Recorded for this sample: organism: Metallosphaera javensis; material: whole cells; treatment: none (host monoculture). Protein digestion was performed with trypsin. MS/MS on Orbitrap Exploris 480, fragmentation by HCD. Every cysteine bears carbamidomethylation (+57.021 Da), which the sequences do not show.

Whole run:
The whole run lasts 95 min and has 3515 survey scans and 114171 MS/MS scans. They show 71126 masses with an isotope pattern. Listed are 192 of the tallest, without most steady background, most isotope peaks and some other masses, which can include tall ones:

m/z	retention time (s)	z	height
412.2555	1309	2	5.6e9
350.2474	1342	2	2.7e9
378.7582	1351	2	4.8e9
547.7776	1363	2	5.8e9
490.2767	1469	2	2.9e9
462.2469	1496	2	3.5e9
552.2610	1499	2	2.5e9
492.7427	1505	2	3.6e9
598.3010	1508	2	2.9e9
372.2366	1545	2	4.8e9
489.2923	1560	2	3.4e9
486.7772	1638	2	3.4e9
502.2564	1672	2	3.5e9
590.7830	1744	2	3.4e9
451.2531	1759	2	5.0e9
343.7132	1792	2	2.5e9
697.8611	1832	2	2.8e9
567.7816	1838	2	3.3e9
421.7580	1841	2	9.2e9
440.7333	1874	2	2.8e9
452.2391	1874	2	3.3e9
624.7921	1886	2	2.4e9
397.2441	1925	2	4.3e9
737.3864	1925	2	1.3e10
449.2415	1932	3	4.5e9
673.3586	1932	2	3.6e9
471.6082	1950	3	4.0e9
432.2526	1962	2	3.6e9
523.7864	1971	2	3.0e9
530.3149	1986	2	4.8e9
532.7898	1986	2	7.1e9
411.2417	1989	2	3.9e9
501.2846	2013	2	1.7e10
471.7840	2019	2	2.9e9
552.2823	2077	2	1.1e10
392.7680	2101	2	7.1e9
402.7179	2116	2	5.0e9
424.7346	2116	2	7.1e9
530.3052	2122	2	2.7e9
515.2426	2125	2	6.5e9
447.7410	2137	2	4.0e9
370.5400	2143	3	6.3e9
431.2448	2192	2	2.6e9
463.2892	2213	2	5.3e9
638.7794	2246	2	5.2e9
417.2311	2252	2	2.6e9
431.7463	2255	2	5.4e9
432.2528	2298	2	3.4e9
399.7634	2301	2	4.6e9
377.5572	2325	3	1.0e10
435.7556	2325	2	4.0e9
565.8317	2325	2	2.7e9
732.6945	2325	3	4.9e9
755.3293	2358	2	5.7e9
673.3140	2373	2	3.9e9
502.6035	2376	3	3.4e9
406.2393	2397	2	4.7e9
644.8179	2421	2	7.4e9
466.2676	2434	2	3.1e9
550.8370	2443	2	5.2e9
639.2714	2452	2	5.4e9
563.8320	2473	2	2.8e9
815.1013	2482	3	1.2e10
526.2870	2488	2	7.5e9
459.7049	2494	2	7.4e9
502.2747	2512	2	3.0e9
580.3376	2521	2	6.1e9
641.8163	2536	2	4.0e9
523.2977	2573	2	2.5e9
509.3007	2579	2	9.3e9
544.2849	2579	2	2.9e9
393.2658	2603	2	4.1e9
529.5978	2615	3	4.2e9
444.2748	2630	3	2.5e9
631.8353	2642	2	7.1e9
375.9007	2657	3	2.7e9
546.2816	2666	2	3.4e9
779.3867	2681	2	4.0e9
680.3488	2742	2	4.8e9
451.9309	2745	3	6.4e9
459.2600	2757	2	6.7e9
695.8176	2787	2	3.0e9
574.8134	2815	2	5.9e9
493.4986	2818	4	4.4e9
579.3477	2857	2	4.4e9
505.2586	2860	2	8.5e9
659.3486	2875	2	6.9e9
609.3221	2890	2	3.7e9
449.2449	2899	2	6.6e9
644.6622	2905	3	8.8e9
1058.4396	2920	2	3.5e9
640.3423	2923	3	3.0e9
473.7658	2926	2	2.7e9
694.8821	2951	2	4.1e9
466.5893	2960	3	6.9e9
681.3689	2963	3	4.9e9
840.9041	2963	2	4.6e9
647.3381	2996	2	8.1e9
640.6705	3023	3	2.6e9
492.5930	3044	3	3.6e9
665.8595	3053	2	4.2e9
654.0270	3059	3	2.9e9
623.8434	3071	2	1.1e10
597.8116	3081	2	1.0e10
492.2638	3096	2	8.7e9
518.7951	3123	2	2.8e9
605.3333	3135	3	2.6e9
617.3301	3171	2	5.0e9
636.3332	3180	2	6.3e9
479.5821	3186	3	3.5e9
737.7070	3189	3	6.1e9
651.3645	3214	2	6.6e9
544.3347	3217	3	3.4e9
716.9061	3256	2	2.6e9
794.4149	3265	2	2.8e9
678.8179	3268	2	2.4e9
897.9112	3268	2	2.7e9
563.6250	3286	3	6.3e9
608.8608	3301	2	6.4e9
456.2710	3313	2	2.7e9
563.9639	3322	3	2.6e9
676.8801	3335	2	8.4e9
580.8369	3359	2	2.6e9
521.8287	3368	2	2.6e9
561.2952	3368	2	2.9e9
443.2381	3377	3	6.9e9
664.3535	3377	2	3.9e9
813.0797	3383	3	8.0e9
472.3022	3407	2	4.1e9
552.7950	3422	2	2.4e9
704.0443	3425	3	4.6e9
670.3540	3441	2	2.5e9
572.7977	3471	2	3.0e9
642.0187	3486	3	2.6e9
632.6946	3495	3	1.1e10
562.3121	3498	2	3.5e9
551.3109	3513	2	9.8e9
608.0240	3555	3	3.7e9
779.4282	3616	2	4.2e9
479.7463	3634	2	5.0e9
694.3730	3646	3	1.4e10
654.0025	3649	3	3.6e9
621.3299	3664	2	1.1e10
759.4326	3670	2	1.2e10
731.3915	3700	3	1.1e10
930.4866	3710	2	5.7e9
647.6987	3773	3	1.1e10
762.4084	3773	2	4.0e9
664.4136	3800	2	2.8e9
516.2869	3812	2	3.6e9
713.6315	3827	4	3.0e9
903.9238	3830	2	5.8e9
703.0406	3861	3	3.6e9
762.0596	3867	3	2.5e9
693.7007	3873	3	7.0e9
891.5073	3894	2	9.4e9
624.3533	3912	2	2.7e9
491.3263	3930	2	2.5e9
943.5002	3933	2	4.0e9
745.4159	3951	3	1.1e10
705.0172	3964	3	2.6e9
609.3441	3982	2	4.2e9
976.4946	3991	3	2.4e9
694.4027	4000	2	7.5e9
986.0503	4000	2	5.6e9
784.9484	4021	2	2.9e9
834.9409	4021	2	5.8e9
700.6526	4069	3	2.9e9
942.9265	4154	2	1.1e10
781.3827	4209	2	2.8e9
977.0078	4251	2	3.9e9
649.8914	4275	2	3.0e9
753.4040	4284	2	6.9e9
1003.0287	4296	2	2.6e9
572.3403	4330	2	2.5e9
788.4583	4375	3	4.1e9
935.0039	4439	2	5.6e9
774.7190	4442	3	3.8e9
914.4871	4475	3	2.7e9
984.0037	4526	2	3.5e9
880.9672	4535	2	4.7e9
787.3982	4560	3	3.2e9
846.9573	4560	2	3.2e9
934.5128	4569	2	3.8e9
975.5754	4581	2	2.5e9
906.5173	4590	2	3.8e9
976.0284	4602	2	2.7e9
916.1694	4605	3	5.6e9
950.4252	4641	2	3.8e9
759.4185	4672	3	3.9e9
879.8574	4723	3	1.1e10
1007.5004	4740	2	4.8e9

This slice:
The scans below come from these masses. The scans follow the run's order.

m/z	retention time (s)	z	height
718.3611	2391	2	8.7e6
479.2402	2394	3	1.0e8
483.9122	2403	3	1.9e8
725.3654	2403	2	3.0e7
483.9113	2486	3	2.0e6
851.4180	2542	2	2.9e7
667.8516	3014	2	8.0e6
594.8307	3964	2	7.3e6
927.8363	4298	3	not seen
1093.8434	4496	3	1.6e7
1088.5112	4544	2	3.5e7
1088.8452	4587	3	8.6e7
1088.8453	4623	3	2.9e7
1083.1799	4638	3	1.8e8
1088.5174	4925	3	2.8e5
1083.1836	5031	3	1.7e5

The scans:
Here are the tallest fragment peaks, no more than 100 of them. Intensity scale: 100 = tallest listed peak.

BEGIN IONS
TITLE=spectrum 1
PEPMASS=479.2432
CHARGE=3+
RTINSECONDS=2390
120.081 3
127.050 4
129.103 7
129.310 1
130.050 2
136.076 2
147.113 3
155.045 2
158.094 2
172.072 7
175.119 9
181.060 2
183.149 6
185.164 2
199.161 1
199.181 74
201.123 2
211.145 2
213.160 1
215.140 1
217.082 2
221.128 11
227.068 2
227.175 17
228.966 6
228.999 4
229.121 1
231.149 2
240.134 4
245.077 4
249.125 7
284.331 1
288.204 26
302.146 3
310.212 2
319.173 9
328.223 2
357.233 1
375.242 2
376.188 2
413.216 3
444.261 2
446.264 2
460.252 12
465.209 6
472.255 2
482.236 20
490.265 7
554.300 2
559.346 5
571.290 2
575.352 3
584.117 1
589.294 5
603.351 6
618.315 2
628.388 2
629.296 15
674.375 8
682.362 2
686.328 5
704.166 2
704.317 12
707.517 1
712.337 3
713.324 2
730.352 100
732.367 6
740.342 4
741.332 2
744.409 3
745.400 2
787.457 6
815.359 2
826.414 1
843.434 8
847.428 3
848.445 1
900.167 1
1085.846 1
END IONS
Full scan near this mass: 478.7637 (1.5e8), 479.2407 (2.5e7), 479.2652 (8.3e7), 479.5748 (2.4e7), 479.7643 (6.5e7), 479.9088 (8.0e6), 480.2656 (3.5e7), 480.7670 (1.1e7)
Annotated peaks: 120.08 [imm. F], 158.09 [y1-NH3], 175.12 [y1], 211.15 [b2-NH3], 288.20 [y2], 357.23 [b3-H2O], 375.24 [b3], 376.19 [internal-FDL], 460.25 [y4], 472.26 [b4-H2O], 490.27 [b4], 571.29 [y5-H2O], 575.35 [a5], 589.29 [y5], 603.35 [b5], 704.32 [y6], 815.36 [y7-H2O], 847.43 [b7]
Candidate: KVFDLEDEGDIR, 0.90
Likely co-fragmented peptide: LITFYGSR, charge 2, m/z 478.76; its peaks: 227.18 [b2], 319.17 [y3], 328.22 [b3], 482.24 [y4], 730.35 [y6], 843.43 [y7]

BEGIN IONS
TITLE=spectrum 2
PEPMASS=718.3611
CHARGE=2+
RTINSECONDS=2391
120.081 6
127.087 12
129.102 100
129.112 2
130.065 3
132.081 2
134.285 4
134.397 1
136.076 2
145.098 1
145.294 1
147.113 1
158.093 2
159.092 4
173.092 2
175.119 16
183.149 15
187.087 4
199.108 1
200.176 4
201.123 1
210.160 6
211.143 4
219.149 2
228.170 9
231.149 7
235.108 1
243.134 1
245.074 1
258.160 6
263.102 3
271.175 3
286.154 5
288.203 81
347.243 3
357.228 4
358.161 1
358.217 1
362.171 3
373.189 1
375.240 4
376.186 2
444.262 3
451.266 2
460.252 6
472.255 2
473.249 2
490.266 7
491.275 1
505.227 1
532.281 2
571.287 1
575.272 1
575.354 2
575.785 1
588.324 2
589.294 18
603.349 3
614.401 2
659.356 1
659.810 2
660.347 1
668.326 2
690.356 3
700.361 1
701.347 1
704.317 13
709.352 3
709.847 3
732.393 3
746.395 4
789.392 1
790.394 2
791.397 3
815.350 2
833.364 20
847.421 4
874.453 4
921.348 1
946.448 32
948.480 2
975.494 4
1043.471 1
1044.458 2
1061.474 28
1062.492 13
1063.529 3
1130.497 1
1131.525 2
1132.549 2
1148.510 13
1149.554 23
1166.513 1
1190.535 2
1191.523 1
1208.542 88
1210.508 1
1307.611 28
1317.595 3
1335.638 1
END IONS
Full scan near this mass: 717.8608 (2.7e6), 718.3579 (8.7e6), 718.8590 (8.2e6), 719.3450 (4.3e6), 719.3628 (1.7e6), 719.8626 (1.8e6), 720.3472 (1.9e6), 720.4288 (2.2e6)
The same neutral mass as scan 1, in a different charge state and at about the same time. Shared peaks include that scan's b4, b5, b7, y1, y2, y4, y5 and y6.
Annotated peaks: 120.08 [imm. F], 158.09 [y1-NH3], 175.12 [y1], 200.18 [a2], 210.16 [b2-H2O], 211.14 [b2-NH3], 228.17 [b2], 235.11 [internal-FD-CO], 243.13 [internal-LE], 263.10 [internal-FD], 271.18 [y2-NH3], 288.20 [y2], 347.24 [a3], 357.23 [b3-H2O], 358.16 [internal-DLE], 362.17 [internal-VFD], 375.24 [b3], 376.19 [internal-FDL], 460.25 [y4], 472.26 [b4-H2O], 490.27 [b4], 505.23 [internal-FDLE], 571.29 [y5-H2O], 575.35 [a5], 589.29 [y5], 603.35 [b5], 704.32 [y6], 709.35 [precursor-H2O^2+], 709.85 [precursor-NH3^2+], 732.39 [b6], 815.35 [y7-H2O], 833.36 [y7], 847.42 [b7], 946.45 [y8], 1043.47 [y9-H2O], 1061.47 [y9], 1130.50 [b10-H2O], 1148.51 [b10], 1190.54 [y10-H2O], 1191.52 [y10-NH3], 1208.54 [y10], 1307.61 [y11]
Candidate: KVFDLEDEGDIR, 0.90

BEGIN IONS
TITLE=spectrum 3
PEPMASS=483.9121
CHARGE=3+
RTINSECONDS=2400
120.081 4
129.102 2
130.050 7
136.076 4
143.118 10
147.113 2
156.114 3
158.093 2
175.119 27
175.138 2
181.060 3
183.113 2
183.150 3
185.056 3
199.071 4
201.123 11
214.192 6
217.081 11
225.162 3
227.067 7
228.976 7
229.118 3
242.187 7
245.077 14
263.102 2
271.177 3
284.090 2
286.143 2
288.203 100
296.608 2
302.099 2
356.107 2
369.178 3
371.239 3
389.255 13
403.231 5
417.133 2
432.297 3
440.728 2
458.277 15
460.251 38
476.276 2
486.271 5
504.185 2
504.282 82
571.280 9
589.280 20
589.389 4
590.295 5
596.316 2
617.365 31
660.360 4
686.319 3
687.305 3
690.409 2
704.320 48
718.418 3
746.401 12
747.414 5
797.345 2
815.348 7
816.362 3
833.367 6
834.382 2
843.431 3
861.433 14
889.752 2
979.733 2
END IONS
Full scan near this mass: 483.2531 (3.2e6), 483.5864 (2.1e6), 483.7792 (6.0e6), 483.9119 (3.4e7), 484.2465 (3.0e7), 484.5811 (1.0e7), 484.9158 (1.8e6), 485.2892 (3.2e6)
Relative to scan 1, the neutral mass is about 14.01 Da heavier. The peaks in common include that scan's y1, y2, y4 and y6. Moved by the same mass: scan 1's b3 to 389.26, b4 to 504.28, b5 to 617.37, b7 to 861.43.
Annotated peaks: 120.08 [imm. F], 158.09 [y1-NH3], 175.12 [y1], 201.12 [internal-DL-CO], 214.19 [a2], 217.08 [internal-ED-CO], 225.16 [b2-NH3], 227.07 [internal-ED-H2O], 229.12 [internal-DL], 242.19 [b2], 245.08 [internal-ED], 263.10 [internal-FD], 271.18 [y2-NH3], 284.09 [internal-DEG-H2O], 286.14 [y5-H2O^2+], 288.20 [y2], 302.10 [internal-DEG], 389.26 [b3], 403.23 [y3], 460.25 [y4], 486.27 [b4-H2O], 504.28 [b4], 571.28 [y5-H2O], 617.37 [b5], 704.32 [y6], 718.42 [a6], 746.40 [b6], 815.35 [y7-H2O], 833.37 [y7], 843.43 [b7-H2O], 861.43 [b7]
Candidate: K[Methyl]VFDLEDEGDIR, 0.90

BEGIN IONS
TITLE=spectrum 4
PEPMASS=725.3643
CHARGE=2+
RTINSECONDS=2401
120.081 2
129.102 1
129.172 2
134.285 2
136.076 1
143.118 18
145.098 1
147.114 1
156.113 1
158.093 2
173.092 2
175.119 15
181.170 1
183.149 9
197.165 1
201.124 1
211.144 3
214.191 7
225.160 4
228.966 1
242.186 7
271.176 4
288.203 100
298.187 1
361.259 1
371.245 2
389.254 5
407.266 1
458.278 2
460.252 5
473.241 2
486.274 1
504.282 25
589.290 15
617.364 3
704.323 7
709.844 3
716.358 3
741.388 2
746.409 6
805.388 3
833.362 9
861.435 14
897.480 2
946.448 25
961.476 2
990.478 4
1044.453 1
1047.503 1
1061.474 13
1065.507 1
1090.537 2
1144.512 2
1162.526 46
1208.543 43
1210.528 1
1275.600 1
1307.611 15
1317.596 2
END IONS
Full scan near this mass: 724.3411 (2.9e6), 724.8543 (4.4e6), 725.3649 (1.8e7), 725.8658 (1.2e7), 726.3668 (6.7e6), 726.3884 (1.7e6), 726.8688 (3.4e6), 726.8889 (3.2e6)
Same neutral mass as scan 3, at another charge and at about the same time. Recurring here: that scan's b5, b6, b7, y1, y2, y4, y6 and y7.
Annotated peaks: 120.08 [imm. F], 158.09 [y1-NH3], 175.12 [y1], 214.19 [a2], 225.16 [b2-NH3], 242.19 [b2], 271.18 [y2-NH3], 288.20 [y2], 361.26 [a3], 371.25 [b3-H2O], 389.25 [b3], 460.25 [y4], 486.27 [b4-H2O], 504.28 [b4], 589.29 [y5], 617.36 [b5], 704.32 [y6], 716.36 [precursor-H2O^2+], 746.41 [b6], 833.36 [y7], 861.44 [b7], 946.45 [y8], 990.48 [b8], 1044.45 [y9-NH3], 1047.50 [b9], 1061.47 [y9], 1144.51 [b10-H2O], 1162.53 [b10], 1208.54 [y10], 1275.60 [b11], 1307.61 [y11]
Candidate: K[Methyl]VFDLEDEGDIR, 0.90

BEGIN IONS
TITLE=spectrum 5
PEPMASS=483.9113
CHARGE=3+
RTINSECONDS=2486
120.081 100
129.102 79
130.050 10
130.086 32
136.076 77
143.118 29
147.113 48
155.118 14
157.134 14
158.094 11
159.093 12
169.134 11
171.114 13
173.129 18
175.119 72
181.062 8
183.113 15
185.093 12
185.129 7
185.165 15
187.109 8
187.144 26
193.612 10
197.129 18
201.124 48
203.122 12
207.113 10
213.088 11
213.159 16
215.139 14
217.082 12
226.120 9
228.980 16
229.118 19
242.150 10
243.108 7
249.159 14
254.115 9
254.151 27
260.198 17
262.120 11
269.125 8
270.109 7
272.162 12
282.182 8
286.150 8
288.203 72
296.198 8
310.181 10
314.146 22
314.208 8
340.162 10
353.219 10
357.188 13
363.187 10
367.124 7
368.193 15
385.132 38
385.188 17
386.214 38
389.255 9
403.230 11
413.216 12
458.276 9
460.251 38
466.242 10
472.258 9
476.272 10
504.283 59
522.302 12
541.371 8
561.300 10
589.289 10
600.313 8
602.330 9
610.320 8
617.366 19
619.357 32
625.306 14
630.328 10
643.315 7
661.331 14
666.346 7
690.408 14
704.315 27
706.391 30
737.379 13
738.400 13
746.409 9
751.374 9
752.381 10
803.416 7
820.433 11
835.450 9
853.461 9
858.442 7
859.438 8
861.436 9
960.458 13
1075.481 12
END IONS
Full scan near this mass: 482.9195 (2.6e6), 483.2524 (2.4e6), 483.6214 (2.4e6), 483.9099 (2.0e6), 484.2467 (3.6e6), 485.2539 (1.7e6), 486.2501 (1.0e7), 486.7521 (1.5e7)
Same neutral mass as scan 4, at another charge. Recurring here: scan 4's b5, b6, b7, y1, y2, y4, y5 and y6.
Annotated peaks: 120.08 [imm. F], 158.09 [y1-NH3], 175.12 [y1], 288.20 [y2], 389.26 [b3], 403.23 [y3], 460.25 [y4], 504.28 [b4], 589.29 [y5], 617.37 [b5], 704.32 [y6], 746.41 [b6], 861.44 [b7]
Candidate: K[Methyl]VFDLEDEGDIR, 0.50; KVFD[Methyl]LEDEGDIR, 0.30
Localization is not certain.

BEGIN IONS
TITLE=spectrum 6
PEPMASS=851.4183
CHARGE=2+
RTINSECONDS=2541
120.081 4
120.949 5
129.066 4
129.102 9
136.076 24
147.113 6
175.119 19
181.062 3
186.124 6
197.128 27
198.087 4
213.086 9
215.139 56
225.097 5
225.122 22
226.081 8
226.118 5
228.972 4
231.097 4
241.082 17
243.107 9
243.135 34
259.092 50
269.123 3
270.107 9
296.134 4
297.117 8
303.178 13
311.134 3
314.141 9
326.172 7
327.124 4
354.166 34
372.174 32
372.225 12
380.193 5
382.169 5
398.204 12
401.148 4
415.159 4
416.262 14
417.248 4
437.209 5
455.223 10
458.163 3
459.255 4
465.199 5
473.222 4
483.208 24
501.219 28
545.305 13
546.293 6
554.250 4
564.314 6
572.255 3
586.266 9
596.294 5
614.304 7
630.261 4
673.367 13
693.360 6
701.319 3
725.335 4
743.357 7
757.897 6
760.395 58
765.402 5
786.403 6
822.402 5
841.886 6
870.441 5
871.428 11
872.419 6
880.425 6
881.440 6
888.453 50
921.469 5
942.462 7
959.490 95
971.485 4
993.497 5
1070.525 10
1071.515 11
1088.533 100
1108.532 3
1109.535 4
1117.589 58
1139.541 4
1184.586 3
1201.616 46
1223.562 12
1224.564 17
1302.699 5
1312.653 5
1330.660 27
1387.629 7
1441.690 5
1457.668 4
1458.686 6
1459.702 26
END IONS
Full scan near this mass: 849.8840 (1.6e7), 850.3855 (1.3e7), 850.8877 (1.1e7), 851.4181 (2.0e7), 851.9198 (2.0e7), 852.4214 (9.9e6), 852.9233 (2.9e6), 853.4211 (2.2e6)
Annotated peaks: 175.12 [y1], 215.14 [a2], 225.12 [b2-H2O], 231.10 [internal-EE-CO], 241.08 [internal-EE-H2O], 243.14 [b2], 259.09 [internal-EE], 303.18 [y2], 354.17 [b3-H2O], 372.17 [b3], 416.26 [y3], 473.22 [a4], 483.21 [b4-H2O], 501.22 [b4], 545.31 [y4], 596.29 [b5-H2O], 614.30 [b5], 673.37 [y5], 725.34 [b6-H2O], 760.40 [y6], 870.44 [y7-H2O], 871.43 [y7-NH3], 888.45 [y7], 942.46 [y8-NH3], 959.49 [y8], 1070.53 [y9-H2O], 1071.52 [y9-NH3], 1088.53 [y9], 1184.59 [y10-NH3], 1201.62 [y10], 1312.65 [y11-H2O], 1330.66 [y11], 1441.69 [y12-H2O], 1459.70 [y12]
Candidate: EIEELEAQSQELQR, 0.99
Likely co-fragmented peptide: QNAYDDIDAFSSPQK, charge 2, m/z 849.88; its peaks: 147.11 [y1], 243.11 [b2], 372.23 [y3], 459.26 [y4], 546.29 [y5], 693.36 [y6]

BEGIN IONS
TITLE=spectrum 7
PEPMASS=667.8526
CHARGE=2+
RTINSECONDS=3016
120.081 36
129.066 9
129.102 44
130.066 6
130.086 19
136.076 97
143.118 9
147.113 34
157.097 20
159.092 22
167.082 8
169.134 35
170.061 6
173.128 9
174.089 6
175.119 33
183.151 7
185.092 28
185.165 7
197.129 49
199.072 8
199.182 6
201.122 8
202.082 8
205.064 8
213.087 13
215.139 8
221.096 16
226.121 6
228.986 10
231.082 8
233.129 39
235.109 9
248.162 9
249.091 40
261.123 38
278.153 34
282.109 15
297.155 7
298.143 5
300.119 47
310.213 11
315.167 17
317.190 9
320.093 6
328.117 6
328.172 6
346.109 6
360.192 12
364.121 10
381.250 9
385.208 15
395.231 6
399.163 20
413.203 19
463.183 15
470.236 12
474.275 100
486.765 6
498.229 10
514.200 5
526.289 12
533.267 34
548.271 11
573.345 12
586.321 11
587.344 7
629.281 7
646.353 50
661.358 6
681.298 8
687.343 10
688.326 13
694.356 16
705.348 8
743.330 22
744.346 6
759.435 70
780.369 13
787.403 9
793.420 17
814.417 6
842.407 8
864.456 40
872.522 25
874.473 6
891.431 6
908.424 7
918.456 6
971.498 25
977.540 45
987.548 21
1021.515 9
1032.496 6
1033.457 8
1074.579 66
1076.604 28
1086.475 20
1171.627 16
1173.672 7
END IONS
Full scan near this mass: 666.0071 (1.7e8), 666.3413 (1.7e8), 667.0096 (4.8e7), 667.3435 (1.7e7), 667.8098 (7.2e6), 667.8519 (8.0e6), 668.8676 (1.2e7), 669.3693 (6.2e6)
Annotated peaks: 136.08 [imm. Y], 175.12 [y1], 233.13 [a2], 261.12 [b2], 282.11 [internal-PSD-H2O], 300.12 [internal-PSD], 315.17 [y6-NH3^2+], 317.19 [y3], 413.20 [internal-PSDI], 463.18 [b4], 526.29 [internal-PSDIL], 533.27 [y5], 586.32 [y11^2+], 646.35 [y6], 759.44 [y7], 872.52 [y8], 987.55 [y9], 1074.58 [y10], 1171.63 [y11]
Candidate: YPSDILISEAAR, 0.99

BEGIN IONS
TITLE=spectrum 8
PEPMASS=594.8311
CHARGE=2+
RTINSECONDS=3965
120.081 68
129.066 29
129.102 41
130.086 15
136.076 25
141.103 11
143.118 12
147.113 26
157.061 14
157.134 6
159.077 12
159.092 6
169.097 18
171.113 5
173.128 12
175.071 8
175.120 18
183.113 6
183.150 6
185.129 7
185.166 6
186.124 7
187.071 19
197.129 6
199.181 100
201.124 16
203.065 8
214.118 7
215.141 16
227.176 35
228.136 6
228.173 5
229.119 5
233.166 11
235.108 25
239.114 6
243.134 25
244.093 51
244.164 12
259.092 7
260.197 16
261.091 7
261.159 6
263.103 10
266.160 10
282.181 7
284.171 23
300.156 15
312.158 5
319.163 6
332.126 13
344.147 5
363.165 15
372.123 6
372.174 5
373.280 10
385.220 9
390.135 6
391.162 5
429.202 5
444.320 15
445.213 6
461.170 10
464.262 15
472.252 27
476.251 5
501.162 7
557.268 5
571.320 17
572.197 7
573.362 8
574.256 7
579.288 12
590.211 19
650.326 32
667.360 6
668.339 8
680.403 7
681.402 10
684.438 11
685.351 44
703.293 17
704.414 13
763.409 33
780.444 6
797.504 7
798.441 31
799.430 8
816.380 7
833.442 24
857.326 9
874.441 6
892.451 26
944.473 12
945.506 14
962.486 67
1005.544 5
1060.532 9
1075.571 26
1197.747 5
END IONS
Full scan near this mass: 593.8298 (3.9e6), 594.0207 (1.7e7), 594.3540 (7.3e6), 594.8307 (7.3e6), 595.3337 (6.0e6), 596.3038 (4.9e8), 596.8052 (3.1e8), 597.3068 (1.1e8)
Annotated peaks: 129.10 [y1-H2O], 130.09 [y1-NH3], 147.11 [y1], 199.18 [a2], 227.18 [b2], 260.20 [y2], 332.13 [internal-MEA], 372.12 [internal-EEM-H2O], 372.17 [internal-LEE], 373.28 [y3], 390.14 [internal-EEM], 444.32 [y4], 445.21 [internal-MEAI], 461.17 [internal-EMEA], 573.36 [y5], 816.38 [b7], 833.44 [y7], 944.47 [y8-H2O], 962.49 [y8], 1075.57 [y9]
Candidate: ILEEMEAILK, 0.99

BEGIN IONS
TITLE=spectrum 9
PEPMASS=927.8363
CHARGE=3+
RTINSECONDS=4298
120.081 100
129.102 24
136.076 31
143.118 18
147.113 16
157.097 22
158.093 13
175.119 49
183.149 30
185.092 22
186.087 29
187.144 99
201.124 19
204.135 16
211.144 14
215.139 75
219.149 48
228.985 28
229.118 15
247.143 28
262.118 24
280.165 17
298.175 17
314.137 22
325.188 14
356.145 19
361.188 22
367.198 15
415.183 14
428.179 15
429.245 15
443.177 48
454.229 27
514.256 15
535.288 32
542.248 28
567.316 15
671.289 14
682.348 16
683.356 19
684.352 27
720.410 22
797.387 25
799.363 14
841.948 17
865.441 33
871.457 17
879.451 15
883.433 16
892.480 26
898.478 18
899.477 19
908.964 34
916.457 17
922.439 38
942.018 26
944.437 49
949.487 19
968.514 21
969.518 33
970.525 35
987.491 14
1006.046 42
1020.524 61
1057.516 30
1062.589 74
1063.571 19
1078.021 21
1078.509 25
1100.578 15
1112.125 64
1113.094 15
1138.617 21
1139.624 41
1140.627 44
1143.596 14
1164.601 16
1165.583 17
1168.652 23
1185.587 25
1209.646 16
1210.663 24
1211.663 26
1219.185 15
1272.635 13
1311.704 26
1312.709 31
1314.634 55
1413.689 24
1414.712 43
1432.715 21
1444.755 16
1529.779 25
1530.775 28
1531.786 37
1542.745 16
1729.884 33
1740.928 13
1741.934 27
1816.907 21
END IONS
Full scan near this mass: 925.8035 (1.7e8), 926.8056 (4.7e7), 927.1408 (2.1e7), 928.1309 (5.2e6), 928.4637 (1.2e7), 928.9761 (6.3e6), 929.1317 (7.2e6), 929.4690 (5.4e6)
Annotated peaks: 129.10 [y1-H2O], 147.11 [y1], 428.18 [b4-H2O], 542.25 [b5-NH3], 720.41 [y12^2+], 841.95 [y15^2+], 892.48 [y16^2+], 899.48 [b8], 942.02 [y17^2+], 1006.05 [y18^2+], 1062.59 [y19^2+], 1112.13 [y20^2+], 1138.62 [b11-H2O], 1168.65 [y21^2+], 1210.66 [y22-NH3^2+], 1219.19 [y22^2+]
Candidate: QDTTIVIQVTGGEPT[Formyl]LREDIVEVIK, 0.30

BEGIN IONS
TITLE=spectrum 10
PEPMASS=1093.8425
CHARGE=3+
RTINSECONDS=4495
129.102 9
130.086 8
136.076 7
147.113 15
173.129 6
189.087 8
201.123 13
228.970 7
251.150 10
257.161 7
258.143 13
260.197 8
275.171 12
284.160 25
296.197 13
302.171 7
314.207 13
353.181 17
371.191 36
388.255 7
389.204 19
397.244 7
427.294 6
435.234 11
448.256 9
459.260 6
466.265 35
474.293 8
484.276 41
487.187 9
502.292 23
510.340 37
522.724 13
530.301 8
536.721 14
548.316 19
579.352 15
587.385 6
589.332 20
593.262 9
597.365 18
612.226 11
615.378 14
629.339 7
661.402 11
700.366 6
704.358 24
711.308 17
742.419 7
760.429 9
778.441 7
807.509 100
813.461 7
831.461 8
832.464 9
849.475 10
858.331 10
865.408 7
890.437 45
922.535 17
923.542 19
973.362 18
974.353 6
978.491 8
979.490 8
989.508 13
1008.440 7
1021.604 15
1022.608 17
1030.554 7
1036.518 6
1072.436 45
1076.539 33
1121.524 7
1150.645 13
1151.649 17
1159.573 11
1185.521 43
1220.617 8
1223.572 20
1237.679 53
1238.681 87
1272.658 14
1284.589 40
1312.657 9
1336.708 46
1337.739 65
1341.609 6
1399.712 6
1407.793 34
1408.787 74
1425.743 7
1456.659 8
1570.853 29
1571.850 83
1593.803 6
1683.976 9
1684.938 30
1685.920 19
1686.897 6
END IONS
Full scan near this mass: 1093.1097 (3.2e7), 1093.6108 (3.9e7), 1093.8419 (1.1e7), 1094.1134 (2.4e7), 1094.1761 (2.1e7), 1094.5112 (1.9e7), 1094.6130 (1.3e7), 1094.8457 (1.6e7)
Annotated peaks: 129.10 [y1-H2O], 130.09 [y1-NH3], 147.11 [y1], 257.16 [y2-H2O], 258.14 [y2-NH3], 275.17 [y2], 296.20 [internal-SIL-H2O], 314.21 [internal-SIL], 388.26 [y3], 487.19 [b9^2+], 502.29 [y4], 536.72 [b10^2+], 589.33 [y5], 593.26 [b11^2+], 704.36 [y6], 711.31 [b7], 858.33 [b8], 890.44 [y7], 973.36 [b9], 989.51 [y8], 1008.44 [b10-CH4SO], 1072.44 [b10], 1076.54 [y9], 1121.52 [b11-CH4SO], 1159.57 [y10-CH4SO], 1185.52 [b11], 1223.57 [y10], 1272.66 [y11-CH4SO], 1284.59 [b12], 1341.61 [b13], 1593.80 [y14]
Candidate: DGSSHQVM[Oxidation]DVLVGDETGSILM[Oxidation]SVWDSNIQK, 0.99

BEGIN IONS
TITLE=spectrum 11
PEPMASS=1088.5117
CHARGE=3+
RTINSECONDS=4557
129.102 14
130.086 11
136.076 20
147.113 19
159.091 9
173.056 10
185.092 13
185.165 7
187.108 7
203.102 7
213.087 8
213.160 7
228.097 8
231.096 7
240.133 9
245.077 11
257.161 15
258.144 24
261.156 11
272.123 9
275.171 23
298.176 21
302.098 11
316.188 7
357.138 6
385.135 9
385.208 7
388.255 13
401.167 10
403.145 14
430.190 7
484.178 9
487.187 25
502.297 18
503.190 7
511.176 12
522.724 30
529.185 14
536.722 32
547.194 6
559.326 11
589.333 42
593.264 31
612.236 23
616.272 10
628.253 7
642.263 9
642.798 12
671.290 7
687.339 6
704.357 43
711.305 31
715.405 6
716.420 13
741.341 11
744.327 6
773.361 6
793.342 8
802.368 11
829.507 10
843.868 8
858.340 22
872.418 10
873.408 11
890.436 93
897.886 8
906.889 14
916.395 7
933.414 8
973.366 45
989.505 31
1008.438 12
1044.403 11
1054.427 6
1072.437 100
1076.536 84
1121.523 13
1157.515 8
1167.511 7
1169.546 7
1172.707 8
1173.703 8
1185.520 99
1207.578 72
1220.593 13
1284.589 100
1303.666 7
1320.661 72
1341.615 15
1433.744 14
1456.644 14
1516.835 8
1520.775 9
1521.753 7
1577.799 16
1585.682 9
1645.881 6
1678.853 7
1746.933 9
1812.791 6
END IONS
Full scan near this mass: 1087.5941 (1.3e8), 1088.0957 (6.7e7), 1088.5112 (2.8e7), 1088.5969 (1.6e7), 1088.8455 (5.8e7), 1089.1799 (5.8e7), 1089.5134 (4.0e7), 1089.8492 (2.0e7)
Against scan 10, this peptide measures about 15.99 Da lighter. The peaks in common include scan 10's y2, y3, y4, y5, y6, y7, y8 and y9. Moved by the same mass: that scan's y10 to 1207.58, y14 to 1577.80.
Annotated peaks: 129.10 [y1-H2O], 130.09 [y1-NH3], 147.11 [y1], 159.09 [imm. W], 173.06 [b2], 185.17 [internal-VL-CO], 187.11 [internal-SV], 203.10 [internal-ET-CO], 213.09 [internal-ET-H2O], 213.16 [internal-VL], 231.10 [internal-ET], 245.08 [internal-DE], 257.16 [y2-H2O], 258.14 [y2-NH3], 272.12 [internal-VGD], 275.17 [y2], 302.10 [internal-GDE], 385.21 [internal-LVGD], 388.26 [y3], 401.17 [internal-VGDE], 403.15 [internal-GDET], 430.19 [internal-DSNI], 484.18 [b5], 487.19 [b9^2+], 502.30 [y4], 503.19 [internal-WDSN], 536.72 [b10^2+], 589.33 [y5], 593.26 [b11^2+], 612.24 [b6], 642.80 [b12^2+], 704.36 [y6], 711.31 [b7], 793.34 [b15^2+], 843.87 [b16^2+], 858.34 [b8], 872.42 [y7-H2O], 873.41 [y7-NH3], 890.44 [y7], 906.89 [b18-H2O^2+], 973.37 [b9], 989.51 [y8], 1008.44 [b10-CH4SO], 1054.43 [b10-H2O], 1072.44 [b10], 1076.54 [y9], 1121.52 [b11-CH4SO], 1167.51 [b11-H2O], 1185.52 [b11], 1207.58 [y10], 1220.59 [b12-CH4SO], 1284.59 [b12], 1320.66 [y11], 1341.62 [b13], 1433.74 [y12], 1456.64 [b14], 1520.78 [y13], 1577.80 [y14], 1585.68 [b15], 1678.85 [y15]
Candidate: DGSSHQVM[Oxidation]DVLVGDETGSILMSVWDSNIQK, 0.99

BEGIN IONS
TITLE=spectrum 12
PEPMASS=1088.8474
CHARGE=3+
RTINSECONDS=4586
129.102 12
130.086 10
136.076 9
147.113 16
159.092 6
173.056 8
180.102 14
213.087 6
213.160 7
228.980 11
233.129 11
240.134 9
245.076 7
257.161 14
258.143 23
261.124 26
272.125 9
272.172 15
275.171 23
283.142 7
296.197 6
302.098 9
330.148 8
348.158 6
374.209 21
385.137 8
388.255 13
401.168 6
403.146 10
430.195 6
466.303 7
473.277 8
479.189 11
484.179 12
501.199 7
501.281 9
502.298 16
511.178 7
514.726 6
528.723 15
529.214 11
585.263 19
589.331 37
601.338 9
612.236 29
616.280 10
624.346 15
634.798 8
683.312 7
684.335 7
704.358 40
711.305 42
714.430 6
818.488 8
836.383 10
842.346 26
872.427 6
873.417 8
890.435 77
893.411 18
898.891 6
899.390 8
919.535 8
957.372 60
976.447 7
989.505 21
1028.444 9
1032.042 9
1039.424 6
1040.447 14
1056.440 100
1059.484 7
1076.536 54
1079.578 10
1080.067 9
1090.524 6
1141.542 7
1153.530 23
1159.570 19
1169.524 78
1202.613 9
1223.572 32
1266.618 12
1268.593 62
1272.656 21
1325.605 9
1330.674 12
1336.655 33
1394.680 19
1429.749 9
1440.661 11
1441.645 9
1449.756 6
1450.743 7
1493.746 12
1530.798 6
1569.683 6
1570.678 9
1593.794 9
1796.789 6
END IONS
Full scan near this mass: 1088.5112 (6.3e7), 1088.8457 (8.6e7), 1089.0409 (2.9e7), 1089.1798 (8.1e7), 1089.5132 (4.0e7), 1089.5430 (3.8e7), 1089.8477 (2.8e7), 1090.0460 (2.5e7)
Annotated peaks: 129.10 [y1-H2O], 130.09 [y1-NH3], 147.11 [y1], 159.09 [imm. W], 173.06 [b2], 213.16 [internal-VL], 245.08 [internal-DE], 257.16 [y2-H2O], 258.14 [y2-NH3], 261.12 [internal-LM[Oxidation]], 272.13 [internal-VGD], 275.17 [y2], 302.10 [internal-GDE], 330.15 [internal-LM[Oxidation]S-H2O], 348.16 [internal-LM[Oxidation]S], 374.21 [internal-ILM[Oxidation]], 388.26 [y3], 401.17 [internal-VGDE], 403.15 [internal-GDET], 430.20 [internal-DSNI], 479.19 [b9^2+], 484.18 [b5], 502.30 [y4], 528.72 [b10^2+], 585.26 [b11^2+], 589.33 [y5], 612.24 [b6], 634.80 [b12^2+], 683.31 [a7], 704.36 [y6], 711.31 [b7], 842.35 [b8], 872.43 [y7-H2O], 873.42 [y7-NH3], 890.44 [y7], 898.89 [b18-H2O^2+], 899.39 [b18-NH3^2+], 957.37 [b9], 989.51 [y8], 1028.44 [a10], 1039.42 [b10-NH3], 1056.44 [b10], 1076.54 [y9], 1159.57 [y10-CH4SO], 1169.52 [b11], 1223.57 [y10], 1268.59 [b12], 1272.66 [y11-CH4SO], 1325.61 [b13], 1336.66 [y11], 1569.68 [b15], 1570.68 [b15 M+1], 1593.79 [y14], 1796.79 [b18-H2O]
Candidate: DGSSHQVMDVLVGDETGSILM[Oxidation]SVWDSNIQK as its M+1 isotope, 0.99

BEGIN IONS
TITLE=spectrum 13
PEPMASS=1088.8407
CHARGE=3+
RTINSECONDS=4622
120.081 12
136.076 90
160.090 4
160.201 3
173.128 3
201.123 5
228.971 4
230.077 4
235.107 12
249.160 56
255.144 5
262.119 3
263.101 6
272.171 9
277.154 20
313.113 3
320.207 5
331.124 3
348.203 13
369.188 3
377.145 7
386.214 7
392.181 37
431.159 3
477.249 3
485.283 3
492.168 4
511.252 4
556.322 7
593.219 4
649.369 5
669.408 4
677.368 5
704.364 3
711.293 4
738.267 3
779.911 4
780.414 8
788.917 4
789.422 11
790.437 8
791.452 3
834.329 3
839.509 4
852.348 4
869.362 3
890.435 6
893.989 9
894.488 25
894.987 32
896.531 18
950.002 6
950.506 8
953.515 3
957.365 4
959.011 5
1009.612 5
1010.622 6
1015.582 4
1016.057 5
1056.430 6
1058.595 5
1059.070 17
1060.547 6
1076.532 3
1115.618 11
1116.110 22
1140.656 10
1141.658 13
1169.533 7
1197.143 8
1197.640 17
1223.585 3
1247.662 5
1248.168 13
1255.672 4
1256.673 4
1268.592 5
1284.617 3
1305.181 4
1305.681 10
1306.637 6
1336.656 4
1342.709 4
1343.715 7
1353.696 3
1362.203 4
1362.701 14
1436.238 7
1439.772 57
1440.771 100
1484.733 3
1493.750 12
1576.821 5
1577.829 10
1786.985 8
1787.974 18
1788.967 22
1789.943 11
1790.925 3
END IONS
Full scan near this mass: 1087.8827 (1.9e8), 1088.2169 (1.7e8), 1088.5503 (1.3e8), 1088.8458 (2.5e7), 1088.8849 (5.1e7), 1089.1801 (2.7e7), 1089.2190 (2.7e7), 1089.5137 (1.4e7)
Annotated peaks: 704.36 [y6], 711.29 [b7], 890.44 [y7], 957.37 [b9], 1056.43 [b10], 1076.53 [y9], 1169.53 [b11], 1223.59 [y10], 1268.59 [b12], 1336.66 [y11]
Candidate: DGSSHQVMDVLVGDETGSILM[Oxidation]SVWDSNIQK as its M+1 isotope, 0.55

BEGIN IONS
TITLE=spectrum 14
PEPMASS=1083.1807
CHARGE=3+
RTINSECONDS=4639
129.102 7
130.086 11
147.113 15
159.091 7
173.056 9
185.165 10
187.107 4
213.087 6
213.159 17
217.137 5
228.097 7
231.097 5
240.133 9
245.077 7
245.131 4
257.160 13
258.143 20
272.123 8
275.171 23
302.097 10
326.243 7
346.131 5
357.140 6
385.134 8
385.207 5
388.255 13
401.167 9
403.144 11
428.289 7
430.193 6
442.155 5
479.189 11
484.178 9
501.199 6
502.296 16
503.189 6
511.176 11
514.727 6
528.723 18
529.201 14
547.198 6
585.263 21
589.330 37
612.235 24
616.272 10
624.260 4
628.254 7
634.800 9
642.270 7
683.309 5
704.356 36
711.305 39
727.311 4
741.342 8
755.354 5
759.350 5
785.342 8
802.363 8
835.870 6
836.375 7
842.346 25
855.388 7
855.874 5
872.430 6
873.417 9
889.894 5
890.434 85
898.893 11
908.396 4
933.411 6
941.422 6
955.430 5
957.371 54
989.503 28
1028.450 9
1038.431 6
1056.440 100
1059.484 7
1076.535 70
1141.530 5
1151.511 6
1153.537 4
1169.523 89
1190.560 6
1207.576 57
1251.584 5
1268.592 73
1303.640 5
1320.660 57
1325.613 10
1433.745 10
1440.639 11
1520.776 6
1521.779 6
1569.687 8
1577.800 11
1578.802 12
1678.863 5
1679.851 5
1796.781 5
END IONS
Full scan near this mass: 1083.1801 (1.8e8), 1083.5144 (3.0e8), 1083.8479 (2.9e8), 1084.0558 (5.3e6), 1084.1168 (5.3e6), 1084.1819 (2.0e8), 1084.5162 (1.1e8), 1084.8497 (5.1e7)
Compared with scan 11, the neutral mass is about 15.99 Da lighter. Shared peaks include that scan's y7, y8, y9, y10, y11, y12, y13 and y14. Shifted by that mass, divided by the ion's charge: scan 11's b8 to 842.35, b9 to 957.37, b9^2+ to 479.19, b10 to 1056.44, b10^2+ to 528.72.
Annotated peaks: 129.10 [y1-H2O], 130.09 [y1-NH3], 147.11 [y1], 159.09 [imm. W], 173.06 [b2], 185.17 [internal-VL-CO], 187.11 [internal-SV], 213.09 [internal-ET-H2O], 213.16 [internal-VL], 217.14 [internal-LM-CO], 231.10 [internal-ET], 245.08 [internal-DE], 245.13 [internal-LM], 257.16 [y2-H2O], 258.14 [y2-NH3], 272.12 [internal-VGD], 275.17 [y2], 302.10 [internal-GDE], 385.21 [internal-LVGD], 388.26 [y3], 401.17 [internal-VGDE], 403.14 [internal-GDET], 430.19 [internal-DSNI], 479.19 [b9^2+], 484.18 [b5], 502.30 [y4], 503.19 [internal-WDSN], 528.72 [b10^2+], 585.26 [b11^2+], 589.33 [y5], 612.24 [b6], 634.80 [b12^2+], 683.31 [a7], 704.36 [y6], 711.31 [b7], 785.34 [b15^2+], 835.87 [b16^2+], 836.38 [b16^2+ M+1], 842.35 [b8], 855.87 [b17-NH3^2+], 872.43 [y7-H2O], 890.43 [y7], 898.89 [b18-H2O^2+], 955.43 [b19-H2O^2+], 957.37 [b9], 989.50 [y8], 1028.45 [a10], 1038.43 [b10-H2O], 1056.44 [b10], 1076.54 [y9], 1141.53 [a11], 1151.51 [b11-H2O], 1169.52 [b11], 1190.56 [y10-NH3], 1207.58 [y10], 1268.59 [b12], 1303.64 [y11-NH3], 1320.66 [y11], 1325.61 [b13], 1433.75 [y12], 1440.64 [b14], 1520.78 [y13], 1521.78 [y13 M+1], 1569.69 [b15], 1577.80 [y14], 1578.80 [y14 M+1], 1796.78 [b18-H2O]
Candidate: DGSSHQVMDVLVGDETGSILMSVWDSNIQK, 0.99

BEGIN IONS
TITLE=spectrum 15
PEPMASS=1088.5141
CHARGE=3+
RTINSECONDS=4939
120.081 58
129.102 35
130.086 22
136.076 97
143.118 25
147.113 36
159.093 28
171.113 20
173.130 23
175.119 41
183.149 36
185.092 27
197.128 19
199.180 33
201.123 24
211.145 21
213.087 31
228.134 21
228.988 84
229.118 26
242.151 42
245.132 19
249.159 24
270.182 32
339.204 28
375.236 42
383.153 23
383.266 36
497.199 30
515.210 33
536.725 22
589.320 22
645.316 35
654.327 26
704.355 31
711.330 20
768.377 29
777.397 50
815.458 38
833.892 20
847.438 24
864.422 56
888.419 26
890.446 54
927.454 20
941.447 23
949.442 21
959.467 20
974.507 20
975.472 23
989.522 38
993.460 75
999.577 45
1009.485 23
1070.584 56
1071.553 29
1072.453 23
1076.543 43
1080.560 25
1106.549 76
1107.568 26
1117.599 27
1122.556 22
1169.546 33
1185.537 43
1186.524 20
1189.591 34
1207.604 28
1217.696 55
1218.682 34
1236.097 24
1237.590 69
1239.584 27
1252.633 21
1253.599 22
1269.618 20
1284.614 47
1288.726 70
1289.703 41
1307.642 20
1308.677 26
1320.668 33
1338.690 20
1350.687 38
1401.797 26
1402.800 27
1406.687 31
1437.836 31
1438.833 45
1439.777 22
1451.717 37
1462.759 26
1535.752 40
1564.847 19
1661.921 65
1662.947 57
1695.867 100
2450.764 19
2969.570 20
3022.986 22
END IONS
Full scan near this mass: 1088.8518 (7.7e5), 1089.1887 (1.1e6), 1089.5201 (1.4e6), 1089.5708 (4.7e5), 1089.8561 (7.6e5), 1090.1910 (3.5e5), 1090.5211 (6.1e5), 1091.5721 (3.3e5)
Same precursor as scan 11, but 6 min later. Shared peaks include that scan's y1, y5, y6, y7, y8, y9, y10 and y11.
Annotated peaks: 129.10 [y1-H2O], 130.09 [y1-NH3], 147.11 [y1], 159.09 [imm. W], 536.73 [b10^2+], 589.32 [y5], 704.36 [y6], 890.45 [y7], 989.52 [y8], 1072.45 [b10], 1076.54 [y9], 1185.54 [b11], 1189.59 [y10-H2O], 1207.60 [y10], 1284.61 [b12], 1320.67 [y11]
Candidate: DGSSHQVM[Oxidation]DVLVGDETGSILMSVWDSNIQK, 0.90

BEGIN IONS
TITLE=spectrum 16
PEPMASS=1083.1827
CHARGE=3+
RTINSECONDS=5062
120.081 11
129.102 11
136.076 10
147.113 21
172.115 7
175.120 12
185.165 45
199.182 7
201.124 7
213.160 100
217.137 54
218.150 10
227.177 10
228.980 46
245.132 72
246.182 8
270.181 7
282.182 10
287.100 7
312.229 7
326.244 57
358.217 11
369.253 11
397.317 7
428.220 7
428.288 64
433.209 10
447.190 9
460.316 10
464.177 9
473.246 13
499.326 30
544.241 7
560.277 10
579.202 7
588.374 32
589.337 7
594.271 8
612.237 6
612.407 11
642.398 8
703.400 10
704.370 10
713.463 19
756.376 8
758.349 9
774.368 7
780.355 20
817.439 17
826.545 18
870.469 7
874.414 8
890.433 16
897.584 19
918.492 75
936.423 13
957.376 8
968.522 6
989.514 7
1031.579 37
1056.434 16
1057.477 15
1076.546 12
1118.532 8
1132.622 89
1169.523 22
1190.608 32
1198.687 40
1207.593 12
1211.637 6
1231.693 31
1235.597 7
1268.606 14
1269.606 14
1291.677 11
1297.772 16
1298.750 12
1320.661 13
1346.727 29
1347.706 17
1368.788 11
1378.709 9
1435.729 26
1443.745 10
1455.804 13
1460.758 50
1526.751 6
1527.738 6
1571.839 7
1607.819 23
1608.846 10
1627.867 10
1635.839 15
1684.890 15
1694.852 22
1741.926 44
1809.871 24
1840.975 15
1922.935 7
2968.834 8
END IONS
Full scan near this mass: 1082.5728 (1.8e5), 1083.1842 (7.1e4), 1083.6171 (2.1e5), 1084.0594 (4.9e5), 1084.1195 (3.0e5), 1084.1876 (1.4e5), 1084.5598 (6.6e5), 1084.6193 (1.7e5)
Same precursor as scan 14, but 7 min later. Shared peaks include that scan's y1, y5, y6, y7, y8, y9, y10 and y11.
Annotated peaks: 129.10 [y1-H2O], 147.11 [y1], 589.34 [y5], 612.24 [b6], 704.37 [y6], 890.43 [y7], 957.38 [b9], 989.51 [y8], 1056.43 [b10], 1076.55 [y9], 1169.52 [b11], 1207.59 [y10], 1268.61 [b12], 1269.61 [b12 M+1], 1320.66 [y11], 1922.94 [y17]
Candidate: DGSSHQVMDVLVGDETGSILMSVWDSNIQK, 0.90
Likely co-fragmented peptide: MLIDSFNDVTITNDGATIVK, charge 2, m/z 1084.05; its peaks: 245.13 [b2], 246.18 [y2], 358.22 [b3], 460.32 [y4], 473.25 [b4], 560.28 [b5], 588.37 [y6], 703.40 [y7], 918.49 [y9], 936.42 [b8], 1031.58 [y10], 1132.62 [y11], 1231.69 [y12], 1346.73 [y13], 1460.76 [y14]

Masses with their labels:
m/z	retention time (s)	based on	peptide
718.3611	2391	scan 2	KVFDLEDEGDIR
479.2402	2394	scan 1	KVFDLEDEGDIR
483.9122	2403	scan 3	K[Methyl]VFDLEDEGDIR
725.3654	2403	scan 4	K[Methyl]VFDLEDEGDIR
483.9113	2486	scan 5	K[Methyl]VFDLEDEGDIR (uncertain)
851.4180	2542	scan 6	EIEELEAQSQELQR
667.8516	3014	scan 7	YPSDILISEAAR
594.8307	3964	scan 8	ILEEMEAILK
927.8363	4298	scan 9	QDTTIVIQVTGGEPT[Formyl]LREDIVEVIK (only a guess)
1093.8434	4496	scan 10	DGSSHQVM[Oxidation]DVLVGDETGSILM[Oxidation]SVWDSNIQK
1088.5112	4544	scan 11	DGSSHQVM[Oxidation]DVLVGDETGSILMSVWDSNIQK
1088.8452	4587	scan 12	DGSSHQVMDVLVGDETGSILM[Oxidation]SVWDSNIQK as its M+1 isotope
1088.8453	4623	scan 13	DGSSHQVMDVLVGDETGSILM[Oxidation]SVWDSNIQK as its M+1 isotope (uncertain)
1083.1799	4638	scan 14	DGSSHQVMDVLVGDETGSILMSVWDSNIQK
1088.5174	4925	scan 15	DGSSHQVM[Oxidation]DVLVGDETGSILMSVWDSNIQK
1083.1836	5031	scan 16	DGSSHQVMDVLVGDETGSILMSVWDSNIQK